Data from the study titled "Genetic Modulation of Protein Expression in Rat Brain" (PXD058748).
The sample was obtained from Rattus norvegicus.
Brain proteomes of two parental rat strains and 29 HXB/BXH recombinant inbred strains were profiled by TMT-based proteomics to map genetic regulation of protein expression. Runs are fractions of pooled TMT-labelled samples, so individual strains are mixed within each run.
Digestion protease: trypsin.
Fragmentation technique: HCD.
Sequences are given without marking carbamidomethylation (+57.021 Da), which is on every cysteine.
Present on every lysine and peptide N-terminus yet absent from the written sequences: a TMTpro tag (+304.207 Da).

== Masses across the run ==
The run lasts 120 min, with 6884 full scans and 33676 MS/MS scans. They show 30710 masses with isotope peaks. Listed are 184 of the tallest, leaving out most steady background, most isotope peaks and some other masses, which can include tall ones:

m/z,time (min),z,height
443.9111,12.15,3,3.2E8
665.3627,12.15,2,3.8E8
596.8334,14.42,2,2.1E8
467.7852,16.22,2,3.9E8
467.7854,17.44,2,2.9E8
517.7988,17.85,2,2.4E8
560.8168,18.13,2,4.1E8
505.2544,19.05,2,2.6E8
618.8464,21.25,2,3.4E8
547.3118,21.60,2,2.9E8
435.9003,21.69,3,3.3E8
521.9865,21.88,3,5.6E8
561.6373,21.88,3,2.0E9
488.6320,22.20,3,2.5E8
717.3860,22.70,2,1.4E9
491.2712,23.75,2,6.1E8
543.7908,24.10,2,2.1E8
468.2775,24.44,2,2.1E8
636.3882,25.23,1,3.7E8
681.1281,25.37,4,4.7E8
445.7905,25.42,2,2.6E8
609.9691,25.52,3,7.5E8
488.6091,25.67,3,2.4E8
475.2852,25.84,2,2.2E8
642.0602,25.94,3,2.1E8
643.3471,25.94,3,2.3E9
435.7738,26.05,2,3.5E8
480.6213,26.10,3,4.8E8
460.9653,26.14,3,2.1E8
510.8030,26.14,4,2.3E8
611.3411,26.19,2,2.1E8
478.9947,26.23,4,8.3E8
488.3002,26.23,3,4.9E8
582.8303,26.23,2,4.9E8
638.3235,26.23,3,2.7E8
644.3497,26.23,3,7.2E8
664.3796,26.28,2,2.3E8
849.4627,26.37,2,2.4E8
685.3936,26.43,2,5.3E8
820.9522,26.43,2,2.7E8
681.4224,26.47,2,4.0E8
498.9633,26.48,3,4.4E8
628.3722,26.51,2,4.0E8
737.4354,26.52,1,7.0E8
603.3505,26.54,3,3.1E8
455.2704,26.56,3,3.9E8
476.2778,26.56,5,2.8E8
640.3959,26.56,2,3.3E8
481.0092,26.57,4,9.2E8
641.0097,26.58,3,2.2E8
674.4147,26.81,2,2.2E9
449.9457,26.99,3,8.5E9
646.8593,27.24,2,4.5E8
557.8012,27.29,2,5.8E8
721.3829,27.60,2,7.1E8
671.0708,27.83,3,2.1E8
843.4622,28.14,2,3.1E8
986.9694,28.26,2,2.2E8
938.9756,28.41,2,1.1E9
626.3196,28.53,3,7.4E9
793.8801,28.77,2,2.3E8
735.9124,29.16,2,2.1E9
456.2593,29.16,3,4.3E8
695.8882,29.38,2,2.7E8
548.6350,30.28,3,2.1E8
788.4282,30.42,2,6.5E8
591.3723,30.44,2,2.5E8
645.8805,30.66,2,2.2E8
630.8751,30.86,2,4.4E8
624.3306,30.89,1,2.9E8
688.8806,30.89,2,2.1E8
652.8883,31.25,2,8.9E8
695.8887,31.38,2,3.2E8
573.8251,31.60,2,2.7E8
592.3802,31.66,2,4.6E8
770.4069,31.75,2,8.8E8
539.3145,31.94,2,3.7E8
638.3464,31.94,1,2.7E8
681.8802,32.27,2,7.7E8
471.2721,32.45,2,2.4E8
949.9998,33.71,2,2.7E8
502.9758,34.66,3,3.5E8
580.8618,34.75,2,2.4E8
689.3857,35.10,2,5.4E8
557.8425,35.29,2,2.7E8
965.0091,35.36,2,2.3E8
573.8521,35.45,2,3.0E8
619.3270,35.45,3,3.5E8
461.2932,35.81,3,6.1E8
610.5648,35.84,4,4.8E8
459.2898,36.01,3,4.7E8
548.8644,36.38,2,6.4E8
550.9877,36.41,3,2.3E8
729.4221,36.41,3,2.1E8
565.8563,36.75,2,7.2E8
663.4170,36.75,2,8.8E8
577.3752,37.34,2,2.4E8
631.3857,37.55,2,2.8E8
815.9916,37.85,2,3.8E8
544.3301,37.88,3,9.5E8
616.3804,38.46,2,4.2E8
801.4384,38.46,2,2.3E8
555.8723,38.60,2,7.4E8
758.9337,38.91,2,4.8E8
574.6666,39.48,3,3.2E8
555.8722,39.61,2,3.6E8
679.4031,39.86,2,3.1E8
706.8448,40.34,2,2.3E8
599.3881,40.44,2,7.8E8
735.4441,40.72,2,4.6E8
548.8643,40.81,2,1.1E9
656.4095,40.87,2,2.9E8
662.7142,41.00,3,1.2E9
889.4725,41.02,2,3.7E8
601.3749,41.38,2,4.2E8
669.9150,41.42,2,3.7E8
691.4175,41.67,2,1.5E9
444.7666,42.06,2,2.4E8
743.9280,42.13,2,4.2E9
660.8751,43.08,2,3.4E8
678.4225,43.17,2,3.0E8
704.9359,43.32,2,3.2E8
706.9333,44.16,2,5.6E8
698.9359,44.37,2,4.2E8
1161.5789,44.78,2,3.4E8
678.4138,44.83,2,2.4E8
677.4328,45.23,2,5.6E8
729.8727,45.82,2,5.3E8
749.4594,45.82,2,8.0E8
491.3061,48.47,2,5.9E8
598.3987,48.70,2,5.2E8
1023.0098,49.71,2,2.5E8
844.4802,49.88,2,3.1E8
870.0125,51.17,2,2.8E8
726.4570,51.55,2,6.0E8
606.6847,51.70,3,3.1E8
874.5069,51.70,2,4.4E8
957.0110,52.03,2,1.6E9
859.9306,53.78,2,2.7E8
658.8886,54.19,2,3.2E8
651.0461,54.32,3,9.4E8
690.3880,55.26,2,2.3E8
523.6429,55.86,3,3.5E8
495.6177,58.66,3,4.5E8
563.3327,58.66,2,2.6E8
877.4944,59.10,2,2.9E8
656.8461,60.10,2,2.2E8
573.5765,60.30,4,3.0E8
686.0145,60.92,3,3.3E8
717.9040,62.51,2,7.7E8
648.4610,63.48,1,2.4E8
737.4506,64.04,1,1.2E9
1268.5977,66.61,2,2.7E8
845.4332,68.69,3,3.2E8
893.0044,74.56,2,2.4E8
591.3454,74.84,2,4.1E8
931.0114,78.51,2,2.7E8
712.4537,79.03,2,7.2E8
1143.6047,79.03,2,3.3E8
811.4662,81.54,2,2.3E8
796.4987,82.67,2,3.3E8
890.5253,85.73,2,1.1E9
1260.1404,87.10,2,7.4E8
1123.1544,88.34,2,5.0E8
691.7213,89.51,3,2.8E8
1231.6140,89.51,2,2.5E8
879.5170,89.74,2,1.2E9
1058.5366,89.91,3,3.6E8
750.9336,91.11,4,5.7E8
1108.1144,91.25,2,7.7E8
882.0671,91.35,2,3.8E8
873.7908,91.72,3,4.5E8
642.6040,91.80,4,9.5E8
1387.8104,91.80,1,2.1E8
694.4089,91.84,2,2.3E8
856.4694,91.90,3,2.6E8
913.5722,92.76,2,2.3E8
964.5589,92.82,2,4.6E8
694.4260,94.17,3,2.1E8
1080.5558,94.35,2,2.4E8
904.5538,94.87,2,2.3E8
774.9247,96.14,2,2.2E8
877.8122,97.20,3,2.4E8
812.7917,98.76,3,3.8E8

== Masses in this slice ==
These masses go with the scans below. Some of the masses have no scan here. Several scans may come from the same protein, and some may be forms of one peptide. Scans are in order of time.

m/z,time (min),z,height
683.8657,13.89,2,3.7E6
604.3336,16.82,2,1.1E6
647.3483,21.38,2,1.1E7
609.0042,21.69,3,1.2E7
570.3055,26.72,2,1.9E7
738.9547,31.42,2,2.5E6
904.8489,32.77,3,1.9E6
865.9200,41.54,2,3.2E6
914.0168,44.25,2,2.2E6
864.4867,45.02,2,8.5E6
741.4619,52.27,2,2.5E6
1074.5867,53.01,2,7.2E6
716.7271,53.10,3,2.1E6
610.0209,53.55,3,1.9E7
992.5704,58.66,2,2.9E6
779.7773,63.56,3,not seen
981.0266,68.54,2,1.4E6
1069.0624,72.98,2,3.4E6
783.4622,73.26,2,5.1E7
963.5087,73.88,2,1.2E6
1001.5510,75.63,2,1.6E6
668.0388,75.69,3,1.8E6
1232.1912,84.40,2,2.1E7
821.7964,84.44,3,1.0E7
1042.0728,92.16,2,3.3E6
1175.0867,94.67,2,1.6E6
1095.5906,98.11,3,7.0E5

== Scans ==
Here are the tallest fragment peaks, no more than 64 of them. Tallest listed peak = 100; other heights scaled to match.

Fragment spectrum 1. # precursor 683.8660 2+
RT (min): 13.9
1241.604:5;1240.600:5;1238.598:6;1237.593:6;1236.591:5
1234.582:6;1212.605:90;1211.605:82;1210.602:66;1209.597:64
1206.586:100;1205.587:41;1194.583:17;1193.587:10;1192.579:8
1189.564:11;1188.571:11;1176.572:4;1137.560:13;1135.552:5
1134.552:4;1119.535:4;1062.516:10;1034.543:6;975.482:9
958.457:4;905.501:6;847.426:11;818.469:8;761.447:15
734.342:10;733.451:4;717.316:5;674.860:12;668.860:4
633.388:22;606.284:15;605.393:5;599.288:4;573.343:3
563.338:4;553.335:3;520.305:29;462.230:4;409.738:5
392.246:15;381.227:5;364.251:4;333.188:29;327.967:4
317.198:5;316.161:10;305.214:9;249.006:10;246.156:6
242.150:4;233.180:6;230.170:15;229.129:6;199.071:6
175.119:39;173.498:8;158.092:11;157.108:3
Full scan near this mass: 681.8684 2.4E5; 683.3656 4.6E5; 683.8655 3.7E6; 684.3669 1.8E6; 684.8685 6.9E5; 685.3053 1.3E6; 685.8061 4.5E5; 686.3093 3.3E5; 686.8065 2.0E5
Ions assigned:
- 175.119: y1 +R
- 246.156: y2 +A
- 333.188: y3 +S
- 462.230: y4 +E
- 606.284: y6 +GS
- 734.342: y7 +Q
- 847.426: y8 +L
- 975.482: y9 +Q
- 392.246: b1 +S
- 520.305: b2 +Q
- 633.388: b3 +L
- 761.447: b4 +Q
- 818.469: b5 +G
- 905.501: b6 +S
- 1034.543: b7 +E
- 157.108: y1-H2O
- 158.092: y1-NH3
- 229.129: y2-NH3
- 316.161: y3-NH3
- 717.316: y7-NH3
- 958.457: y9-NH3
- 364.251: a1
- 605.393: a3
- 733.451: a4
- 674.860: prec-H2O^2
- 305.214: whole tag
Possible identities:
#1 SQLQGSESAR [99%]
Source protein: Hepatoma-derived growth factor-related protein 2 (Hdgfl2, Q925G1)

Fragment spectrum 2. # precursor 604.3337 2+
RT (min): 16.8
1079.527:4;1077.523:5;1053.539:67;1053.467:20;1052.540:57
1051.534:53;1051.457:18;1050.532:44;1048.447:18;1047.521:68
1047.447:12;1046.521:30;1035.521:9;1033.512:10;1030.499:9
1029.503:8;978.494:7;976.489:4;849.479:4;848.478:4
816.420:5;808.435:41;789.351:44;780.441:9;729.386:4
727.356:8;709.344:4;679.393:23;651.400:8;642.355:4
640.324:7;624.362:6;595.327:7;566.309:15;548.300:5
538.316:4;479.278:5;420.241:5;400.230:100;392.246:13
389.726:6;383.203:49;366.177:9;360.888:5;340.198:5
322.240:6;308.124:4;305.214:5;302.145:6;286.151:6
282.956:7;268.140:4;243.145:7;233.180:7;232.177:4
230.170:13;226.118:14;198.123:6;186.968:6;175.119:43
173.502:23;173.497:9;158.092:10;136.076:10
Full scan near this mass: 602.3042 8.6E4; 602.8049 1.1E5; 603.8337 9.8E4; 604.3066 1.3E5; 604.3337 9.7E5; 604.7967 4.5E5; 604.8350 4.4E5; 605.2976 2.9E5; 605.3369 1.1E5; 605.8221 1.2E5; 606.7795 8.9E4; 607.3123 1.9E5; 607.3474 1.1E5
Ions assigned:
- 175.119: y1 +R
- 400.230: y3 +PQ
- 642.355: y5 +LE
- 729.386: y6 +S
- 816.420: y7 +S
- 392.246: b1 +S
- 479.278: b2 +S
- 566.309: b3 +S
- 679.393: b4 +L
- 808.435: b5 +E
- 158.092: y1-NH3
- 286.151: y2-NH3
- 383.203: y3-NH3
- 548.300: b3-H2O
- 538.316: a3
- 651.400: a4
- 780.441: a5
- 595.327: prec-H2O^2
- 305.214: whole tag
Possible identities:
#1 SSSLEPQR [99%]
Source protein: Transmembrane and coiled-coil domain family 2 (Tmcc2, D3ZE26)

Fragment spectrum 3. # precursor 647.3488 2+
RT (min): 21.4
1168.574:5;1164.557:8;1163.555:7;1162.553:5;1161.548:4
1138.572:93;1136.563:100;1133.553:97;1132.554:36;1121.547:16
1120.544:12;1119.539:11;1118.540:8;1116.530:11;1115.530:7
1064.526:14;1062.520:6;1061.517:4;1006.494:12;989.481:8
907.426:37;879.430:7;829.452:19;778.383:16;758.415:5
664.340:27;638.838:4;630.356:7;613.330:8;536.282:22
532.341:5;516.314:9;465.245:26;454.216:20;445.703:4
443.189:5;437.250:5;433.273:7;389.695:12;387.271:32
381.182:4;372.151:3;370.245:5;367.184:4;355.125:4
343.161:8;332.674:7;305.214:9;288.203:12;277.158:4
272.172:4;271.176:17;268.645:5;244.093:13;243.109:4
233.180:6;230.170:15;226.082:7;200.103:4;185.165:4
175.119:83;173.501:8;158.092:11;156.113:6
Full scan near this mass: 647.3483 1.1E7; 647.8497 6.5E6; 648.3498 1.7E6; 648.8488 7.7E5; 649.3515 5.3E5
Ions assigned:
- 175.119: y1 +R
- 288.203: y2 +L
- 387.271: y3 +V
- 516.314: y4 +E
- 630.356: y5 +N
- 758.415: y6 +Q
- 829.452: y7 +A
- 465.245: b1 +C
- 536.282: b2 +A
- 664.340: b3 +Q
- 778.383: b4 +N
- 907.426: b5 +E
- 1006.494: b6 +V
- 158.092: y1-NH3
- 271.176: y2-NH3
- 370.245: y3-NH3
- 613.330: y5-NH3
- 437.250: a1
- 879.430: a5
- 638.838: prec-NH3^2
- 343.161: NEV internal
- 372.151: QNE internal
- 443.189: AQNE internal
- 305.214: whole tag
Possible identities:
#1 CAQNEVLR [99%]
Source protein: Coiled-coil domain containing 136 (Ccdc136, D4AAR7)

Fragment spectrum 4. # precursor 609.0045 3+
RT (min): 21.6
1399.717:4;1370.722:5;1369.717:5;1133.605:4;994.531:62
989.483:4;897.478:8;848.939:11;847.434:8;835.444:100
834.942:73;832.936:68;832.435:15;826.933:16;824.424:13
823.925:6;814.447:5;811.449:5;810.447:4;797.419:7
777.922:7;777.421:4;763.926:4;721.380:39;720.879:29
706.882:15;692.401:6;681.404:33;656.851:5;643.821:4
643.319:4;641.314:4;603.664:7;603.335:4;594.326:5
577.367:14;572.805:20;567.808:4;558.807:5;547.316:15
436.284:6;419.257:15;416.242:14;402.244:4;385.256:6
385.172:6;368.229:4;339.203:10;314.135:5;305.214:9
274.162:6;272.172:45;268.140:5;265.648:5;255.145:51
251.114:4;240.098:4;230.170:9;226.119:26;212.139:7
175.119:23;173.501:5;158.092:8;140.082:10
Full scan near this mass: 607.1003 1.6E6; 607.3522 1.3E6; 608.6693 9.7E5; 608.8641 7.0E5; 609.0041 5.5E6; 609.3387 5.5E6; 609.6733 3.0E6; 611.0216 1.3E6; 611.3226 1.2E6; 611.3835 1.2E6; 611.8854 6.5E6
Ions assigned:
- 175.119: y1 +R
- 272.172: y2 +P
- 385.256: y3 +I
- 681.404: y6 +APQ
- 810.447: y7 +E
- 897.478: y8 +S
- 994.531: y9 +P
- 419.257: b1 +N
- 547.316: b2 +Q
- 416.242: b4^2 +QR
- 572.805: b7^2 +PSE
- 656.851: b9^2 +AP
- 720.879: b10^2 +Q
- 777.421: b11^2 +I
- 158.092: y1-NH3
- 255.145: y2-NH3
- 368.229: y3-NH3
- 1133.605: y10-NH3
- 814.447: b4-NH3
- 603.335: prec-NH3^3
- 314.135: PSE internal
- 339.203: PQI internal
- 385.172: PSEA internal
- 305.214: whole tag
- 603.664: prec-NH3^3+i
- 721.380: b10^2+i
- 777.922: b11^2+i
Possible identities:
#1 NQQRPSEAPQIPR [99%]
Source protein: Ras and Rab interactor 1 (Rin1, P97680)

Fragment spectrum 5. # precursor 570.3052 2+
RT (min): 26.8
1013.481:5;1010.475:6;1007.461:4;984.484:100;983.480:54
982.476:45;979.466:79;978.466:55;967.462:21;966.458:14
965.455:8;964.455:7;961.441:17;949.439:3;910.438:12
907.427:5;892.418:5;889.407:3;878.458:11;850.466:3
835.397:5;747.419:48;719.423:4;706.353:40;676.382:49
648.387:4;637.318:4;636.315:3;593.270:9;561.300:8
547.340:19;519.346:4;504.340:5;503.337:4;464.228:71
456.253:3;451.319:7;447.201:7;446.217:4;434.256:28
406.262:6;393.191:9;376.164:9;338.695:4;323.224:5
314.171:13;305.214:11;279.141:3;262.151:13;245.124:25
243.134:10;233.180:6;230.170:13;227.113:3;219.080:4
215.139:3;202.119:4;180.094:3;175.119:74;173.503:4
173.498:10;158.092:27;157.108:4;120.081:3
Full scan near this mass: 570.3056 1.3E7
Ions assigned:
- 175.119: y1 +R
- 262.151: y2 +S
- 393.191: y3 +M
- 464.228: y4 +A
- 593.270: y5 +E
- 706.353: y6 +L
- 434.256: b1 +E
- 547.340: b2 +L
- 676.382: b3 +E
- 747.419: b4 +A
- 878.458: b5 +M
- 157.108: y1-H2O
- 158.092: y1-NH3
- 245.124: y2-NH3
- 376.164: y3-NH3
- 446.217: y4-H2O
- 447.201: y4-NH3
- 406.262: a1
- 519.346: a2
- 648.387: a3
- 719.423: a4
- 850.466: a5
- 561.300: prec-H2O^2
- 215.139: LE-CO internal
- 219.080: MS internal
- 243.134: LE internal
- 314.171: LEA internal
- 305.214: whole tag
Possible identities:
#1 ELEAMSR [99%]
Source protein: Dolichyl-diphosphooligosaccharide-protein glycosyltransferase subunit TMEM258 (Tmem258, A6I013)

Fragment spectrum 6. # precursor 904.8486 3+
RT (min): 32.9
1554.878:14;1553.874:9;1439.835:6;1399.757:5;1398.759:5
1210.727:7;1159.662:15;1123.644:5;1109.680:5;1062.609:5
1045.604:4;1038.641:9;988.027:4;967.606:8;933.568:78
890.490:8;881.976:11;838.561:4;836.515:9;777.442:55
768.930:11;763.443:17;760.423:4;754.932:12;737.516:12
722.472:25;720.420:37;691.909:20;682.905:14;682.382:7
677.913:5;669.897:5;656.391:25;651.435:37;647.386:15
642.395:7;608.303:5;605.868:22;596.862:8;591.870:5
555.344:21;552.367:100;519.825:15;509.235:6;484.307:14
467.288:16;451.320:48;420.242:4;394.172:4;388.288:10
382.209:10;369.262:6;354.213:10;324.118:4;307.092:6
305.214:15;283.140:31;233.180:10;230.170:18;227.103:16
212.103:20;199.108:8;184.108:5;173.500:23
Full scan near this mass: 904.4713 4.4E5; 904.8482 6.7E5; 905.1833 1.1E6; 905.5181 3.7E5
Ions assigned:
- 451.320: y1 +K
- 552.367: y2 +T
- 651.435: y3 +V
- 722.472: y4 +A
- 836.515: y5 +N
- 933.568: y6 +P
- 467.288: y6^2
- 1062.609: y7 +E
- 1159.662: y8 +P
- 737.516: b1 +K
- 369.262: b1^2
- 838.561: b2 +T
- 967.606: b3 +E
- 484.307: b3^2
- 1038.641: b4 +A
- 519.825: b4^2
- 1109.680: b5 +A
- 555.344: b5^2
- 1210.727: b6 +T
- 605.868: b6^2
- 656.391: b7^2 +T
- 691.909: b8^2 +A
- 1439.835: b9 +G
- 720.420: b9^2
- 1553.874: b10 +N
- 777.442: b10^2
- 890.490: b12^2 +PE
- 596.862: b6-H2O^2
- 647.386: b7-H2O^2
- 682.905: b8-H2O^2
- 768.930: b10-NH3^2
- 881.976: b12-NH3^2
- 184.108: NP-CO internal
- 199.108: PE-CO internal
- 212.103: NP internal
- 227.103: PE internal
- 283.140: PNA internal
- 382.209: PNAV internal
- 509.235: PEPNA internal
- 608.303: PEPNAV internal
- 305.214: whole tag
- 1554.878: b10+i
Possible identities:
#1 KTEAATTAGNPEPNAVTK [99%]
Source protein: Microtubule-associated protein (Map4, A0A8I6ART8)

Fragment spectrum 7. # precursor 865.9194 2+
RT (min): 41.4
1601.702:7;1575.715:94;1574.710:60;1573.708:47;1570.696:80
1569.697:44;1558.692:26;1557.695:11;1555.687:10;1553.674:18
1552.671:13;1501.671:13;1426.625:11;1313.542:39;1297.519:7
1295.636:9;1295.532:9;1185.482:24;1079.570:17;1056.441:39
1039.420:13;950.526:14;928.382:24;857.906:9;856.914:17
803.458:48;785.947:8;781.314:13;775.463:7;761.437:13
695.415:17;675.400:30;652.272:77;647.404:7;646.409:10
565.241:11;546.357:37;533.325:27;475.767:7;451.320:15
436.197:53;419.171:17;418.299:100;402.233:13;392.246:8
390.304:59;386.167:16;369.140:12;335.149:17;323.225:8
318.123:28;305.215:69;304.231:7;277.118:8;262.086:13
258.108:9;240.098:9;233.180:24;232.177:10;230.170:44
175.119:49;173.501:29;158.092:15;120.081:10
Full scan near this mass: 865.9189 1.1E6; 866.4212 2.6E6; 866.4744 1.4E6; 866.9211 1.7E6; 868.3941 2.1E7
Ions assigned:
- 175.119: y1 +R
- 335.149: y2 +C
- 436.197: y3 +T
- 565.241: y4 +E
- 652.272: y5 +S
- 781.314: y6 +E
- 928.382: y7 +F
- 1056.441: y8 +Q
- 1185.482: y9 +E
- 1313.542: y10 +Q
- 418.299: b1 +L
- 546.357: b2 +Q
- 675.400: b3 +E
- 803.458: b4 +Q
- 950.526: b5 +F
- 1079.570: b6 +E
- 1295.636: b8 +SE
- 158.092: y1-NH3
- 318.123: y2-NH3
- 419.171: y3-NH3
- 1039.420: y8-NH3
- 1295.532: y10-H2O
- 390.304: a1
- 647.404: a3
- 775.463: a4
- 856.914: prec-H2O^2
- 240.098: QE-H2O internal
- 258.108: QE internal
- 262.086: TC internal
- 277.118: FE internal
- 386.167: QEQ internal
- 120.081: imm. F
- 305.215: whole tag
Possible identities:
#1 LQEQFESETCR [99%]
Source protein: RCG51505, isoform CRA_a (Palm3, A6IYB5)

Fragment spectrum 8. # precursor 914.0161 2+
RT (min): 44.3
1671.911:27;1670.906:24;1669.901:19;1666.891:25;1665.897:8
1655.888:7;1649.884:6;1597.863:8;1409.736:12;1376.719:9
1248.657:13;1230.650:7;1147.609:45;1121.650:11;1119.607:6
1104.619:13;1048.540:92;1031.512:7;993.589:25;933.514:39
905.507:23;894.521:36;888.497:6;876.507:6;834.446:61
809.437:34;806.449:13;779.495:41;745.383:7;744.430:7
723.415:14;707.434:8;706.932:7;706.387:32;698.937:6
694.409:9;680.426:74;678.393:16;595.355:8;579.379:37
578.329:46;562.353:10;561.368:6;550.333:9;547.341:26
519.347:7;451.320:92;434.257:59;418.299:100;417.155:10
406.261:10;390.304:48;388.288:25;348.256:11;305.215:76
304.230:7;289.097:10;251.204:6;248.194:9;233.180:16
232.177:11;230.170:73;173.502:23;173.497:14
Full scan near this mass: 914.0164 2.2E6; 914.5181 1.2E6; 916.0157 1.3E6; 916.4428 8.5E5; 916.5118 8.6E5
Ions assigned:
- 451.320: y1 +K
- 579.379: y2 +Q
- 680.426: y3 +T
- 779.495: y4 +V
- 894.521: y5 +D
- 993.589: y6 +V
- 1121.650: y7 +Q
- 1409.736: y9 +CQ
- 418.299: b1 +L
- 578.329: b2 +C
- 706.387: b3 +Q
- 834.446: b4 +Q
- 933.514: b5 +V
- 1048.540: b6 +D
- 1147.609: b7 +V
- 1248.657: b8 +T
- 1376.719: b9 +Q
- 561.368: y2-H2O
- 562.353: y2-NH3
- 876.507: y5-H2O
- 1104.619: y7-NH3
- 1031.512: b6-NH3
- 1230.650: b8-H2O
- 390.304: a1
- 550.333: a2
- 678.393: a3
- 806.449: a4
- 905.507: prec-NH3^2
- 289.097: CQ internal
- 417.155: CQQ internal
- 305.215: whole tag
Possible identities:
#1 LCQQVDVTQK [99%]
Source protein: Mitofusin-1 (Mfn1, Q8R4Z9)

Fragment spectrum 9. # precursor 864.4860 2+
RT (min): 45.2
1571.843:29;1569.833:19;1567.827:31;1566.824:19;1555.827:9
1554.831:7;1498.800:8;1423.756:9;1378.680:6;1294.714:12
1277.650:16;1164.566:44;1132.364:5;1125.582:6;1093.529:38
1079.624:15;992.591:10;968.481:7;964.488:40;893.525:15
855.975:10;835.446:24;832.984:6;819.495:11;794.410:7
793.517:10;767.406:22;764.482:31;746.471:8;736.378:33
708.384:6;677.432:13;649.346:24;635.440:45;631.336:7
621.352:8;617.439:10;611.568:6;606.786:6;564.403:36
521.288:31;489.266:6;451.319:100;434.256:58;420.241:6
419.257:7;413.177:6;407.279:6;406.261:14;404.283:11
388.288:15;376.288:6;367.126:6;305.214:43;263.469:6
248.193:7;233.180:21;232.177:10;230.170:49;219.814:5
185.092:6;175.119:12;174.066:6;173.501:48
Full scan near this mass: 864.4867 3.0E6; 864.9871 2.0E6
Ions assigned:
- 451.319: y1 +K
- 564.403: y2 +L
- 635.440: y3 +A
- 764.482: y4 +E
- 893.525: y5 +E
- 992.591: y6 +V
- 1079.624: y7 +S
- 1294.714: y9 +SQ
- 434.256: b1 +E
- 521.288: b2 +S
- 649.346: b3 +Q
- 736.378: b4 +S
- 835.446: b5 +V
- 964.488: b6 +E
- 1093.529: b7 +E
- 1164.566: b8 +A
- 1277.650: b9 +L
- 746.471: y4-H2O
- 631.336: b3-H2O
- 406.261: a1
- 621.352: a3
- 708.384: a4
- 855.975: prec-NH3^2
- 305.214: whole tag
Possible identities:
#1 ESQSVEEALK [99%]
Source protein: GMP synthase [glutamine-hydrolyzing] (Gmps, Q4V7C6)

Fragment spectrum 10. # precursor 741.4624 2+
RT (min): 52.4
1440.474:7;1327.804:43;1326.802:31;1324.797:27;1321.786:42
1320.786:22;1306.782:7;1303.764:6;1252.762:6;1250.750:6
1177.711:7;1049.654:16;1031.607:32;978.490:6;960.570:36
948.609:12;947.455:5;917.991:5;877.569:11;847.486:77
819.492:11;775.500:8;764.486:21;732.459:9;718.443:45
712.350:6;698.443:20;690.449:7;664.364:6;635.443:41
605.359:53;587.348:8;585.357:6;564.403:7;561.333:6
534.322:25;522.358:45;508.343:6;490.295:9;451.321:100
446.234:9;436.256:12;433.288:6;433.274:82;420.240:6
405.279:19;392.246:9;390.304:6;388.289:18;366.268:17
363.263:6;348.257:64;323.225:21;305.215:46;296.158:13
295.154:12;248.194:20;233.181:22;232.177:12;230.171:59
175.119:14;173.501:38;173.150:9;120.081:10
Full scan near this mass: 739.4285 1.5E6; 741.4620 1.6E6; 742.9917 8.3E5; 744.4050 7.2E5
Ions assigned:
- 451.321: y1 +K
- 522.358: y2 +A
- 635.443: y3 +L
- 764.486: y4 +E
- 877.569: y5 +L
- 948.609: y6 +A
- 1049.654: y7 +T
- 433.274: b1 +Q
- 534.322: b2 +T
- 605.359: b3 +A
- 718.443: b4 +L
- 847.486: b5 +E
- 960.570: b6 +L
- 1031.607: b7 +A
- 587.348: b3-H2O
- 405.279: a1
- 690.449: a4
- 819.492: a5
- 732.459: prec-H2O^2
- 305.215: whole tag
Possible identities:
#1 QTALELAK [99%]
Source protein: Retinol dehydrogenase 13 (ENSRNOG00000062480, A0A8I6AG15)

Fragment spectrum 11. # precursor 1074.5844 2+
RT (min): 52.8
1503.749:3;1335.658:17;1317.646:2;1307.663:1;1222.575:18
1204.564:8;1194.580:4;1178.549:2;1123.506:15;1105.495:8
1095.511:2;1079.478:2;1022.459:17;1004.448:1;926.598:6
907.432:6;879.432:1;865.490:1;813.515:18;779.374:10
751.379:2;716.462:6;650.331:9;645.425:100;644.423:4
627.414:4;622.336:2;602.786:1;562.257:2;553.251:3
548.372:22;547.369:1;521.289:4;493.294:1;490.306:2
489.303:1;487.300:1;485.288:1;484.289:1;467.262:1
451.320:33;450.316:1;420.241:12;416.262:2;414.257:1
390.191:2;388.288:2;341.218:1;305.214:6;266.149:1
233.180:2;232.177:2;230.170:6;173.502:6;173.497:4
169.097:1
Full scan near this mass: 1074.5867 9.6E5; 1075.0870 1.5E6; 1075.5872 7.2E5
Ions assigned:
- 451.320: y1 +K
- 548.372: y2 +P
- 645.425: y3 +P
- 716.462: y4 +A
- 813.515: y5 +P
- 926.598: y6 +L
- 420.241: b1 +D
- 521.289: b2 +T
- 650.331: b3 +E
- 779.374: b4 +E
- 907.432: b5 +Q
- 1022.459: b6 +D
- 1123.506: b7 +T
- 1222.575: b8 +V
- 1335.658: b9 +L
- 1503.749: b11 +PA
- 627.414: y3-H2O
- 1004.448: b6-H2O
- 1105.495: b7-H2O
- 1204.564: b8-H2O
- 1317.646: b9-H2O
- 493.294: a2
- 622.336: a3
- 751.379: a4
- 879.432: a5
- 1095.511: a7
- 1194.580: a8
- 1307.663: a9
- 169.097: PA internal
- 266.149: PAP internal
- 305.214: whole tag
Possible identities:
#1 DTEEQDTVLPAPPK [99%]
Source protein: Centriole, cilia and spindle-associated protein (Ccsap, A0ABK0LGN9)

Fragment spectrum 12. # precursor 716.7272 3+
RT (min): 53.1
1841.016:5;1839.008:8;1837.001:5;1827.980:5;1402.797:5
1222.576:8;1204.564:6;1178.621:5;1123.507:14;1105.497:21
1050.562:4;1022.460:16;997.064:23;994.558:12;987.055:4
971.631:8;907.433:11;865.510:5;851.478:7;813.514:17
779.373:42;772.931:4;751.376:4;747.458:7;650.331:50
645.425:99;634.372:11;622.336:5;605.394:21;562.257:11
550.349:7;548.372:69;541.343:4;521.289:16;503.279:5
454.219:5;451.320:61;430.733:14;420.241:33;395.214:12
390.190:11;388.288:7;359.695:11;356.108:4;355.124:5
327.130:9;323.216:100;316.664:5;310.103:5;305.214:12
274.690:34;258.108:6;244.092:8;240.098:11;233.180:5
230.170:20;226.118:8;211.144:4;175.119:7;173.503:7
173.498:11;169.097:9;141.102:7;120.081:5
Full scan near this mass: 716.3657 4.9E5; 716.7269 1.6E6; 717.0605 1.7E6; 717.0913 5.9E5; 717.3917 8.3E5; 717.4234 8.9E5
Same neutral mass as scan 11, at another charge and at about the same time. Shared peaks include scan 11's b5, b6, b7, b8, y1, y2, y3 and y5.
Ions assigned:
- 451.320: y1 +K
- 548.372: y2 +P
- 274.690: y2^2
- 645.425: y3 +P
- 323.216: y3^2
- 813.514: y5 +PA
- 420.241: b1 +D
- 521.289: b2 +T
- 650.331: b3 +E
- 779.373: b4 +E
- 907.433: b5 +Q
- 1022.460: b6 +D
- 1123.507: b7 +T
- 1222.576: b8 +V
- 503.279: b2-H2O
- 1105.497: b7-H2O
- 1204.564: b8-H2O
- 622.336: a3
- 751.376: a4
- 141.102: PA-CO internal
- 169.097: PA internal
- 211.144: LP internal
- 240.098: EQ-H2O internal
- 244.092: QD internal
- 258.108: EQ internal
- 305.214: whole tag
Possible identities:
#1 DTEEQDTVLPAPPK [99%]
Source protein: Centriole, cilia and spindle-associated protein (Ccsap, A0ABK0LGN9)

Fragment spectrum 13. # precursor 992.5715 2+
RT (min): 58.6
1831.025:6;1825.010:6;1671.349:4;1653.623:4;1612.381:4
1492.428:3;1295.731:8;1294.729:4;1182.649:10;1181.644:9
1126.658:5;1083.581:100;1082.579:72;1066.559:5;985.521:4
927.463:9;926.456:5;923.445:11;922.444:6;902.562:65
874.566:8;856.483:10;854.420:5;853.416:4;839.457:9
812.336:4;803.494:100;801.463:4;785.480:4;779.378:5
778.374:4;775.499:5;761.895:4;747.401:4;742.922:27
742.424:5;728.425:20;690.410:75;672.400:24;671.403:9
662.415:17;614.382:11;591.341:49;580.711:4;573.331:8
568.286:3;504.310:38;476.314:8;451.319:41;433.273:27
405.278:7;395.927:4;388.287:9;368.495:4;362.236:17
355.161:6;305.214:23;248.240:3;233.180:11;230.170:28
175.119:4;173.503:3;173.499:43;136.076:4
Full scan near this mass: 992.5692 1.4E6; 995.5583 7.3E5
Ions assigned:
- 451.319: y1 +K
- 614.382: y2 +Y
- 671.403: y3 +G
- 728.425: y4 +G
- 856.483: y5 +Q
- 985.521: y6 +E
- 1082.579: y7 +P
- 1181.644: y8 +V
- 1294.729: y9 +L
- 362.236: b1 +G
- 433.273: b2 +A
- 504.310: b3 +A
- 591.341: b4 +S
- 690.410: b5 +V
- 803.494: b6 +L
- 902.562: b7 +V
- 839.457: y5-NH3
- 573.331: b4-H2O
- 672.400: b5-H2O
- 785.480: b6-H2O
- 1295.731: b11-H2O
- 405.278: a2
- 476.314: a3
- 662.415: a5
- 775.499: a6
- 874.566: a7
- 355.161: PEQ internal
- 136.076: imm. Y
- 305.214: whole tag
- 1182.649: y8+i
Possible identities:
#1 GAASVLVPEQGGYK [99%]
Source protein: TNF receptor-associated factor (Traf3, A0A0G2K7X2)

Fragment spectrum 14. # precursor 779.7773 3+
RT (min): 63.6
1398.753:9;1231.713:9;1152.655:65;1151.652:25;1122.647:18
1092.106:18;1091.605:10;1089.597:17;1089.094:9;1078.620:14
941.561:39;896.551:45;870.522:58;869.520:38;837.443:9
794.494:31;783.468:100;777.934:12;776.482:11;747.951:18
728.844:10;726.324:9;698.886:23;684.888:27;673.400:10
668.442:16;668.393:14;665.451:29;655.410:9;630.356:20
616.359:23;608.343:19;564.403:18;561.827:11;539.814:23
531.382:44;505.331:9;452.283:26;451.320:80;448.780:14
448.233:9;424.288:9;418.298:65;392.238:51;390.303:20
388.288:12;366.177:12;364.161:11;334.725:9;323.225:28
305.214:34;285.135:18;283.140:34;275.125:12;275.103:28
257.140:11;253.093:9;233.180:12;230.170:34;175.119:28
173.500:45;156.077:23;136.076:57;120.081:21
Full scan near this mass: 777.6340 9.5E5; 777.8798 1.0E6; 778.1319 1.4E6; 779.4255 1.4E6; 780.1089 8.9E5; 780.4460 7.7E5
Ions assigned:
- 451.320: y1 +K
- 564.403: y2 +L
- 665.451: y3 +T
- 794.494: y4 +E
- 941.561: y5 +F
- 1078.620: y6 +H
- 539.814: y6^2
- 608.343: y7^2 +H
- 777.934: y10^2 +LPE
- 418.298: b1 +L
- 531.382: b2 +I
- 668.442: b3 +H
- 334.725: b3^2
- 783.468: b4 +D
- 392.238: b4^2
- 896.551: b5 +L
- 448.780: b5^2
- 1122.647: b7 +PE
- 561.827: b7^2
- 630.356: b8^2 +H
- 698.886: b9^2 +H
- 776.482: y4-H2O
- 390.303: a1
- 253.093: HD internal
- 257.140: HF-CO internal
- 275.125: HH internal
- 285.135: HF internal
- 364.161: PEH internal
- 366.177: IHD internal
- 120.081: imm. F
- 305.214: whole tag
Possible identities:
#1 LIHDLPEHHFETLK [99%]
Source protein: Rho GTPase-activating protein 21 (Arhgap21, A0A8I6GDA1)

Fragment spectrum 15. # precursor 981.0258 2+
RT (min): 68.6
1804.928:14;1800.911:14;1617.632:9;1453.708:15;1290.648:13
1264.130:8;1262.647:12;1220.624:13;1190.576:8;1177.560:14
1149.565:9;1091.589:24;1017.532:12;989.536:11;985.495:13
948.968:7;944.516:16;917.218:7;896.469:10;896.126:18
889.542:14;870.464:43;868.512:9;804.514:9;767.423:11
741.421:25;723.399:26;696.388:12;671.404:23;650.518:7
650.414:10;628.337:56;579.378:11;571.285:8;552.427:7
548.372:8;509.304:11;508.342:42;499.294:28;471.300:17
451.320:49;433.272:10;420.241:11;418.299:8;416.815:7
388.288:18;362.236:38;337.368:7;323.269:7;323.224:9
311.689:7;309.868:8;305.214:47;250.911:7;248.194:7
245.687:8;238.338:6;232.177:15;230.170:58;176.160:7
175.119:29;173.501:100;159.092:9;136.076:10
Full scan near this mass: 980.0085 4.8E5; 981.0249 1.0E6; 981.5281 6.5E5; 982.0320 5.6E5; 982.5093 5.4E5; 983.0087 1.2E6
Ions assigned:
- 451.320: y1 +K
- 508.342: y2 +G
- 671.404: y3 +Y
- 944.516: y5 +CL
- 1091.589: y6 +F
- 1220.624: y7 +E
- 362.236: b1 +G
- 499.294: b2 +H
- 628.337: b3 +E
- 741.421: b4 +L
- 870.464: b5 +E
- 1017.532: b6 +F
- 1177.560: b7 +C
- 1290.648: b8 +L
- 1453.708: b9 +Y
- 471.300: a2
- 989.536: a6
- 1149.565: a7
- 1262.647: a8
- 136.076: imm. Y
- 305.214: whole tag
Possible identities:
#1 GHELEFCLYGK [99%]
Source protein: Sortilin (Sort1, O54861)

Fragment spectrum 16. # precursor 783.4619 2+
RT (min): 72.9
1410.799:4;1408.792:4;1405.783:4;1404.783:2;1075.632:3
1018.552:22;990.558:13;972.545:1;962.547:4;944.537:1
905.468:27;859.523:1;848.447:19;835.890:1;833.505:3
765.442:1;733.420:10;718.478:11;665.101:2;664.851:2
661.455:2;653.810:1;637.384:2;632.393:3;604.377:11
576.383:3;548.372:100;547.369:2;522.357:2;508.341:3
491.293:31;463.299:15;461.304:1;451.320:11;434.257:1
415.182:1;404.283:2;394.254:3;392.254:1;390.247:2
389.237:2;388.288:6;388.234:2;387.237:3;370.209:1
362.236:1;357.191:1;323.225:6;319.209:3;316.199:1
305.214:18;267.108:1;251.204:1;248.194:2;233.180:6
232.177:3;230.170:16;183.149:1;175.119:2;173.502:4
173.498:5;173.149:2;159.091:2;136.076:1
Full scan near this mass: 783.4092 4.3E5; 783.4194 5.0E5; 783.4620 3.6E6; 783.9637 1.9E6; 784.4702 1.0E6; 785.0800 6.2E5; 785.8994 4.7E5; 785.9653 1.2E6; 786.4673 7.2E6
Ions assigned:
- 451.320: y1 +K
- 548.372: y2 +P
- 661.455: y3 +I
- 718.478: y4 +G
- 833.505: y5 +D
- 962.547: y6 +E
- 1075.632: y7 +I
- 491.293: b1 +W
- 604.377: b2 +I
- 733.420: b3 +E
- 848.447: b4 +D
- 905.468: b5 +G
- 1018.552: b6 +I
- 944.537: y6-H2O
- 463.299: a1
- 576.383: a2
- 990.558: a6
- 415.182: IEDG internal
- 159.091: imm. W
- 305.214: whole tag
Possible identities:
#1 WIEDGIPK [99%]
Source protein: G protein subunit gamma 13 (Gng13, G3V8Y0)

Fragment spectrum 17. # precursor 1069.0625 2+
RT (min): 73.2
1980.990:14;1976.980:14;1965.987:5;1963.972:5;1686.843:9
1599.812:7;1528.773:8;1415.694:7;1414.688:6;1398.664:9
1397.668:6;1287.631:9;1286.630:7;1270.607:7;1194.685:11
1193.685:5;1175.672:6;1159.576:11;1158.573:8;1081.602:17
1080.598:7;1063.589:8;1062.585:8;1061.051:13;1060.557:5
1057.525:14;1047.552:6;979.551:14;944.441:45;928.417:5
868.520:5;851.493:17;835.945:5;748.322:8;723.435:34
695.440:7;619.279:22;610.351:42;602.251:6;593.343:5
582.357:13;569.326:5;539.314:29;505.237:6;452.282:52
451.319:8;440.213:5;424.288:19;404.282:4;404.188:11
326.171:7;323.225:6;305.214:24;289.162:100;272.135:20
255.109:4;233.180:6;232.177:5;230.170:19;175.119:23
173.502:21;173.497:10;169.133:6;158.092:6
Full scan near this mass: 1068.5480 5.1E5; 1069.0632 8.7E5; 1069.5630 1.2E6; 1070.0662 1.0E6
Ions assigned:
- 175.119: y1 +R
- 289.162: y2 +N
- 404.188: y3 +D
- 505.237: y4 +T
- 619.279: y5 +N
- 748.322: y6 +E
- 944.441: y8 +PV
- 1057.525: y9 +L
- 1158.573: y10 +T
- 1286.630: y11 +Q
- 1414.688: y12 +Q
- 452.282: b1 +F
- 539.314: b2 +S
- 610.351: b3 +A
- 723.435: b4 +L
- 851.493: b5 +Q
- 979.551: b6 +Q
- 1080.598: b7 +T
- 1193.685: b8 +L
- 158.092: y1-NH3
- 272.135: y2-NH3
- 602.251: y5-NH3
- 1397.668: y12-NH3
- 1062.585: b7-H2O
- 1175.672: b8-H2O
- 424.288: a1
- 582.357: a3
- 695.440: a4
- 1060.557: prec-NH3^2
- 326.171: PVE internal
- 440.213: PVEN internal
- 305.214: whole tag
- 1063.589: b7-H2O+i
- 1159.576: y10+i
- 1287.631: y11+i
- 1398.664: y12-NH3+i
- 1415.694: y12+i
Possible identities:
#1 FSALQQTLPVENTDNR [99%]
Source protein: Eukaryotic translation initiation factor 4 gamma 1 (Eif4g1, D3ZU13)

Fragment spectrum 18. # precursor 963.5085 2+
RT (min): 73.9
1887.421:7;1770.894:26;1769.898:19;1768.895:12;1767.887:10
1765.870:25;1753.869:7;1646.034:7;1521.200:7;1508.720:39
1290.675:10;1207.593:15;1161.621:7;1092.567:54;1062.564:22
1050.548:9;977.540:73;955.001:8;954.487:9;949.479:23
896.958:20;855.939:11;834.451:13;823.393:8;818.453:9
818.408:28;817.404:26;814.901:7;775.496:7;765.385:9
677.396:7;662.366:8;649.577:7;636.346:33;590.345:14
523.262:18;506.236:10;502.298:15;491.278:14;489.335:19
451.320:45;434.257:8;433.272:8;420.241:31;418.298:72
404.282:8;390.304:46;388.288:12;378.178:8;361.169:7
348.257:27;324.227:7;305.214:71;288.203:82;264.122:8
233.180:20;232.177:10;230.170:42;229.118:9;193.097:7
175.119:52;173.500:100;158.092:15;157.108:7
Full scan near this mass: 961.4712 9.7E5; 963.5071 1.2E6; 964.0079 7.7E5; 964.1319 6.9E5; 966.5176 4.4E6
Ions assigned:
- 175.119: y1 +R
- 523.262: y4 +QGY
- 636.346: y5 +I
- 765.385: y6 +E
- 977.540: y8 +LV
- 1092.567: y9 +D
- 1207.593: y10 +D
- 1508.720: y13 +ATE
- 418.298: b1 +I
- 489.335: b2 +A
- 834.451: b5 +TED
- 949.479: b6 +D
- 1062.564: b7 +L
- 1161.621: b8 +V
- 1290.675: b9 +E
- 157.108: y1-H2O
- 158.092: y1-NH3
- 378.178: y3-NH3
- 506.236: y4-NH3
- 390.304: a1
- 955.001: prec-NH3^2
- 229.118: DL internal
- 305.214: whole tag
Possible identities:
#1 IATEDDLVEIQGYR [99%]
Source protein: Mitofusin-1 (Mfn1, Q8R4Z9)

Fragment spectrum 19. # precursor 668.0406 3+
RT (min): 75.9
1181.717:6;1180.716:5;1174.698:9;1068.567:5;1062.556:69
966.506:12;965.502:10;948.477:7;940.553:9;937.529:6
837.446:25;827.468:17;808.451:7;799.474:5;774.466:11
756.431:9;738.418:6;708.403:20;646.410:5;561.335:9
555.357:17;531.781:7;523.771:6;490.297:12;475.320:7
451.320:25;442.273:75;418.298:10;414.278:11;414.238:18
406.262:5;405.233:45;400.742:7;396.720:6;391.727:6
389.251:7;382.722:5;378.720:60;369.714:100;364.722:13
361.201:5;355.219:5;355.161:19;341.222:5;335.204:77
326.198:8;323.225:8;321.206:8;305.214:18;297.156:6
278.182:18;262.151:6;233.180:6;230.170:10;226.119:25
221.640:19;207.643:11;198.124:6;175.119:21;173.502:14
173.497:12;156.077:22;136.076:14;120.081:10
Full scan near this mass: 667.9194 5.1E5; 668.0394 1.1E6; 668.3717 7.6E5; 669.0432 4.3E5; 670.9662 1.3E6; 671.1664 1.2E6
Ions assigned:
- 175.119: y1 +R
- 389.251: y3 +LT
- 490.297: y4 +T
- 561.335: y5 +A
- 708.403: y6 +F
- 837.446: y7 +E
- 965.502: y8 +Q
- 1062.556: y9 +P
- 531.781: y9^2
- 442.273: b1 +H
- 221.640: b1^2
- 555.357: b2 +L
- 278.182: b2^2
- 335.204: b3^2 +N
- 756.431: b4 +S
- 378.720: b4^2
- 827.468: b5 +A
- 414.238: b5^2
- 940.553: b6 +L
- 948.477: y8-NH3
- 326.198: b3-H2O^2
- 738.418: b4-H2O
- 369.714: b4-H2O^2
- 405.233: b5-H2O^2
- 414.278: a1
- 799.474: a5
- 198.124: PQ-CO internal
- 226.119: PQ internal
- 355.161: PQE internal
- 120.081: imm. F
- 305.214: whole tag
- 966.506: y8+i
Possible identities:
#1 HLNSALPQEFATLTR [99%]
Source protein: PTPRF interacting protein alpha 4 (Ppfia4, A0A8I5ZQL8)

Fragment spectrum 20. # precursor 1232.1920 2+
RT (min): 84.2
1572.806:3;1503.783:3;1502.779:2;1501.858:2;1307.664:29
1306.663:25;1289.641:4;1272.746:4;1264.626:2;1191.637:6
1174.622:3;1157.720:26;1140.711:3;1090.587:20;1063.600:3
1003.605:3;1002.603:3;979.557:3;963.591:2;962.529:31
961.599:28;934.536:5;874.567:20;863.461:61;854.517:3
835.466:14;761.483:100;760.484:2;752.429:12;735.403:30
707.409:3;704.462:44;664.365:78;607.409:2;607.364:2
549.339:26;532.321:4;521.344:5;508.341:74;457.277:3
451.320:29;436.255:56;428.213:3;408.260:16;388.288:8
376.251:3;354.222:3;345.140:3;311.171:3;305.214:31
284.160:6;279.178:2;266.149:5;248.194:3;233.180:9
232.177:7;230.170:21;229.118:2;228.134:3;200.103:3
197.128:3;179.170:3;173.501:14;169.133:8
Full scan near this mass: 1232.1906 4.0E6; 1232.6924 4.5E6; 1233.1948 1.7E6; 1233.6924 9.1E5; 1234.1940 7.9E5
Ions assigned:
- 451.320: y1 +K
- 508.341: y2 +G
- 607.409: y3 +V
- 704.462: y4 +P
- 761.483: y5 +G
- 874.567: y6 +I
- 961.599: y7 +S
- 1157.720: y9 +PV
- 1272.746: y10 +D
- 1501.858: y12 +QT
- 436.255: b1 +M
- 549.339: b2 +L
- 664.365: b3 +D
- 735.403: b4 +A
- 863.461: b5 +Q
- 962.529: b6 +V
- 1090.587: b7 +Q
- 1191.637: b8 +T
- 1306.663: b9 +D
- 1502.779: b11 +PV
- 1289.641: b9-NH3
- 408.260: a1
- 521.344: a2
- 707.409: a4
- 835.466: a5
- 934.536: a6
- 169.133: PV-CO internal
- 197.128: PV internal
- 200.103: AQ internal
- 228.134: QV internal
- 229.118: LD internal
- 266.149: PVS-H2O internal
- 284.160: PVS internal
- 311.171: GPVG internal
- 345.140: QTD internal
- 428.213: LDAQ internal
- 305.214: whole tag
- 1307.664: b9+i
- 1503.783: b11+i
Possible identities:
#1 MLDAQVQTDPVSIGPVGK [99%]
Source protein: Breast carcinoma-amplified sequence 1 homolog (Bcas1, Q3ZB98)

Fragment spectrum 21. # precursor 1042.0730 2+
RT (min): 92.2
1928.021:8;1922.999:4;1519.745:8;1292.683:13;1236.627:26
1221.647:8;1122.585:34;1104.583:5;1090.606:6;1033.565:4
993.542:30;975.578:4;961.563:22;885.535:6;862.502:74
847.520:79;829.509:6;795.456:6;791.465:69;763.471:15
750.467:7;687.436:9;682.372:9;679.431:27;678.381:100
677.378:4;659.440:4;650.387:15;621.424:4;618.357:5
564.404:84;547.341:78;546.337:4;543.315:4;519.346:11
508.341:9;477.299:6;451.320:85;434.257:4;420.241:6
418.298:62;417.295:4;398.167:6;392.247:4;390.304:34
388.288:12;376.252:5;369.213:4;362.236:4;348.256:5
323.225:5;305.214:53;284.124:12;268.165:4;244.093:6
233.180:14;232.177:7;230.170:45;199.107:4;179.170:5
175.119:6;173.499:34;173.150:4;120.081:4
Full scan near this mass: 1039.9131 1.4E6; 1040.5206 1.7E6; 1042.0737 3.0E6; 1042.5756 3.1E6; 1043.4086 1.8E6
Ions assigned:
- 451.320: y1 +K
- 564.404: y2 +L
- 679.431: y3 +D
- 750.467: y4 +A
- 847.520: y5 +P
- 961.563: y6 +N
- 1090.606: y7 +E
- 1221.647: y8 +M
- 1292.683: y9 +A
- 418.298: b1 +L
- 547.341: b2 +E
- 678.381: b3 +M
- 791.465: b4 +I
- 862.502: b5 +A
- 993.542: b6 +M
- 1122.585: b7 +E
- 1236.627: b8 +N
- 1519.745: b11 +PAD
- 829.509: y5-H2O
- 1104.583: b7-H2O
- 390.304: a1
- 519.346: a2
- 650.387: a3
- 763.471: a4
- 1033.565: prec-NH3^2
- 244.093: EN internal
- 284.124: PAD internal
- 398.167: NPAD internal
- 305.214: whole tag
Possible identities:
#1 LEMIAMENPADLK [99%]
Source protein: Ubiquitin-protein ligase E3A (Ube3a, A0ABK0L068)

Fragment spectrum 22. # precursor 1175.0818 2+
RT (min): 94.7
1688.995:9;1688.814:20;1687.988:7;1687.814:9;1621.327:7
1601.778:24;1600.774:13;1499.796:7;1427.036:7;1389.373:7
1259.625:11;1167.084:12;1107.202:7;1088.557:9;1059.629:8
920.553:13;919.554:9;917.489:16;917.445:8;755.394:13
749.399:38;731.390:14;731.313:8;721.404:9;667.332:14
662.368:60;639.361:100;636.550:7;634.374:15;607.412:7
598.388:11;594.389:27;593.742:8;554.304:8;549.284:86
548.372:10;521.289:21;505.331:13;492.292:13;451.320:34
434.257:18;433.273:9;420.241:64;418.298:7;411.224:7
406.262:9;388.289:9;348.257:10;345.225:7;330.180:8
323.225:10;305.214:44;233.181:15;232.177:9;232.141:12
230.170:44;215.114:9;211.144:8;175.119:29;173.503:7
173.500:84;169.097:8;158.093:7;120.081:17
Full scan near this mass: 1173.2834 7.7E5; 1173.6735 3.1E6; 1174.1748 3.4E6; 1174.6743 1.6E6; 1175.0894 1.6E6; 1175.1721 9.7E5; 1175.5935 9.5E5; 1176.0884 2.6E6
Ions assigned:
- 175.119: y1 +R
- 232.141: y2 +G
- 345.225: y3 +I
- 492.292: y4 +F
- 639.361: y5 +F
- 917.445: y7 +YD
- 1600.774: y15
- 1687.814: y16 +S
- 420.241: b1 +D
- 549.284: b2 +E
- 662.368: b3 +L
- 749.399: b4 +S
- 917.489: b6 +PA
- 158.093: y1-NH3
- 215.114: y2-NH3
- 731.390: b4-H2O
- 521.289: a2
- 634.374: a3
- 721.404: a4
- 169.097: PA internal
- 120.081: imm. F
- 305.214: whole tag
- 1601.778: y15+i
Possible identities:
#1 DELSPASSGNAVYDFFIGR [99%]
Source protein: Delta(14)-sterol reductase LBR (Lbr, O08984)

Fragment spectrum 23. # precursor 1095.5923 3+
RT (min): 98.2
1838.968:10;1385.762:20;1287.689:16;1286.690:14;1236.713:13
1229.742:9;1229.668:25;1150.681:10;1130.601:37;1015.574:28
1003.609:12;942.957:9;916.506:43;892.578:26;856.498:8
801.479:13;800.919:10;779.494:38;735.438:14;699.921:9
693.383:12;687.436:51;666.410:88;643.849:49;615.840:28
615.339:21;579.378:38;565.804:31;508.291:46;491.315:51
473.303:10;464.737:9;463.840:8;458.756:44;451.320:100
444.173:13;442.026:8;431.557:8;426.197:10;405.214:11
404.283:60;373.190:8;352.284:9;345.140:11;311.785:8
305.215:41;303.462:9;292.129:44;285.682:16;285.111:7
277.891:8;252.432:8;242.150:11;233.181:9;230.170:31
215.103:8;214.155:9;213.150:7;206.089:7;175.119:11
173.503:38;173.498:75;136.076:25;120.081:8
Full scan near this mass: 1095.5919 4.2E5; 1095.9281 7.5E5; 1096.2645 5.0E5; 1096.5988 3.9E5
Ions assigned:
- 451.320: y1 +K
- 579.378: y2 +Q
- 666.410: y3 +S
- 779.494: y4 +L
- 892.578: y5 +L
- 1236.713: y8 +SEQ
- 404.283: b1 +V
- 491.315: b2 +S
- 687.436: b4 +PV
- 801.479: b5 +N
- 916.506: b6 +D
- 1015.574: b7 +V
- 1130.601: b8 +D
- 1229.668: b9 +V
- 1286.690: b10 +G
- 1385.762: b11 +V
- 1003.609: y6-NH3
- 473.303: b2-H2O
- 214.155: QL-CO internal
- 215.103: DV internal
- 242.150: QL internal
- 292.129: YQ internal
- 345.140: QSE internal
- 373.190: QLM internal
- 405.214: YQL internal
- 426.197: PVND internal
- 444.173: NDVD internal
- 136.076: imm. Y
- 305.215: whole tag
- 1287.689: b10+i
Possible identities:
#1 VSPVNDVDVGVYQLMQSEQLLSQK [99%]
Source protein: Charged multivesicular body protein 7 (Chmp7, D4A7H9)

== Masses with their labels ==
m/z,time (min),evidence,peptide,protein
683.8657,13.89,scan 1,SQLQGSESAR,Hdgfl2
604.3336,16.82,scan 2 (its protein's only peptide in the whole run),SSSLEPQR,Tmcc2 (rests on one peptide)
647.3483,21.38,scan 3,CAQNEVLR,Ccdc136
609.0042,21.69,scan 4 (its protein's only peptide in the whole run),NQQRPSEAPQIPR,Rin1 (rests on one peptide)
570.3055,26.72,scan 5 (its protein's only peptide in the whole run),ELEAMSR,Tmem258 (rests on one peptide)
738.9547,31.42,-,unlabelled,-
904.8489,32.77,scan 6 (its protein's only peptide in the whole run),KTEAATTAGNPEPNAVTK,Map4 (rests on one peptide)
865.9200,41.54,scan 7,LQEQFESETCR,Palm3
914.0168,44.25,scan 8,LCQQVDVTQK,Mfn1
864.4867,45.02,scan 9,ESQSVEEALK,Gmps
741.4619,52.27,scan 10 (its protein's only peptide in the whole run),QTALELAK,Retinol dehydrogenase 13 (A0A8I6AG15) (rests on one peptide)
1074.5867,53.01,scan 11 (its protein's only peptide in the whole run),DTEEQDTVLPAPPK,Ccsap (rests on one peptide)
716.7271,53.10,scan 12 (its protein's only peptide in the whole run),DTEEQDTVLPAPPK,Ccsap (rests on one peptide)
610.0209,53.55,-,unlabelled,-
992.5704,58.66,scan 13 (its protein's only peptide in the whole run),GAASVLVPEQGGYK,Traf3 (rests on one peptide)
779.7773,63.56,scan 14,LIHDLPEHHFETLK,Arhgap21
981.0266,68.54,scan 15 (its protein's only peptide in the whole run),GHELEFCLYGK,Sort1 (rests on one peptide)
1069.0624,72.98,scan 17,FSALQQTLPVENTDNR,Eif4g1
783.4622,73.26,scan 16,WIEDGIPK,Gng13
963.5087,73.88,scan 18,IATEDDLVEIQGYR,Mfn1
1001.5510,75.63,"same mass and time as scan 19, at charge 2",HLNSALPQEFATLTR,Ppfia4
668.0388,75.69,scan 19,HLNSALPQEFATLTR,Ppfia4
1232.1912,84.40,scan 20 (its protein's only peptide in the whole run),MLDAQVQTDPVSIGPVGK,Bcas1 (rests on one peptide)
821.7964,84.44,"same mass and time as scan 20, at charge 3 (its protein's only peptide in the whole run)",MLDAQVQTDPVSIGPVGK,Bcas1 (rests on one peptide)
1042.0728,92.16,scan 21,LEMIAMENPADLK,Ube3a
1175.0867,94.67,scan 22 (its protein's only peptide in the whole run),DELSPASSGNAVYDFFIGR,Lbr (rests on one peptide)
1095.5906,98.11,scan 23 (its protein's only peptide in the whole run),VSPVNDVDVGVYQLMQSEQLLSQK,Chmp7 (rests on one peptide)

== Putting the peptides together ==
- Scans 8 and 18: 2 peptides of Mitofusin-1 (Mfn1, Q8R4Z9). These scans cover residues 48-61 and 680-689 of its 741 residues.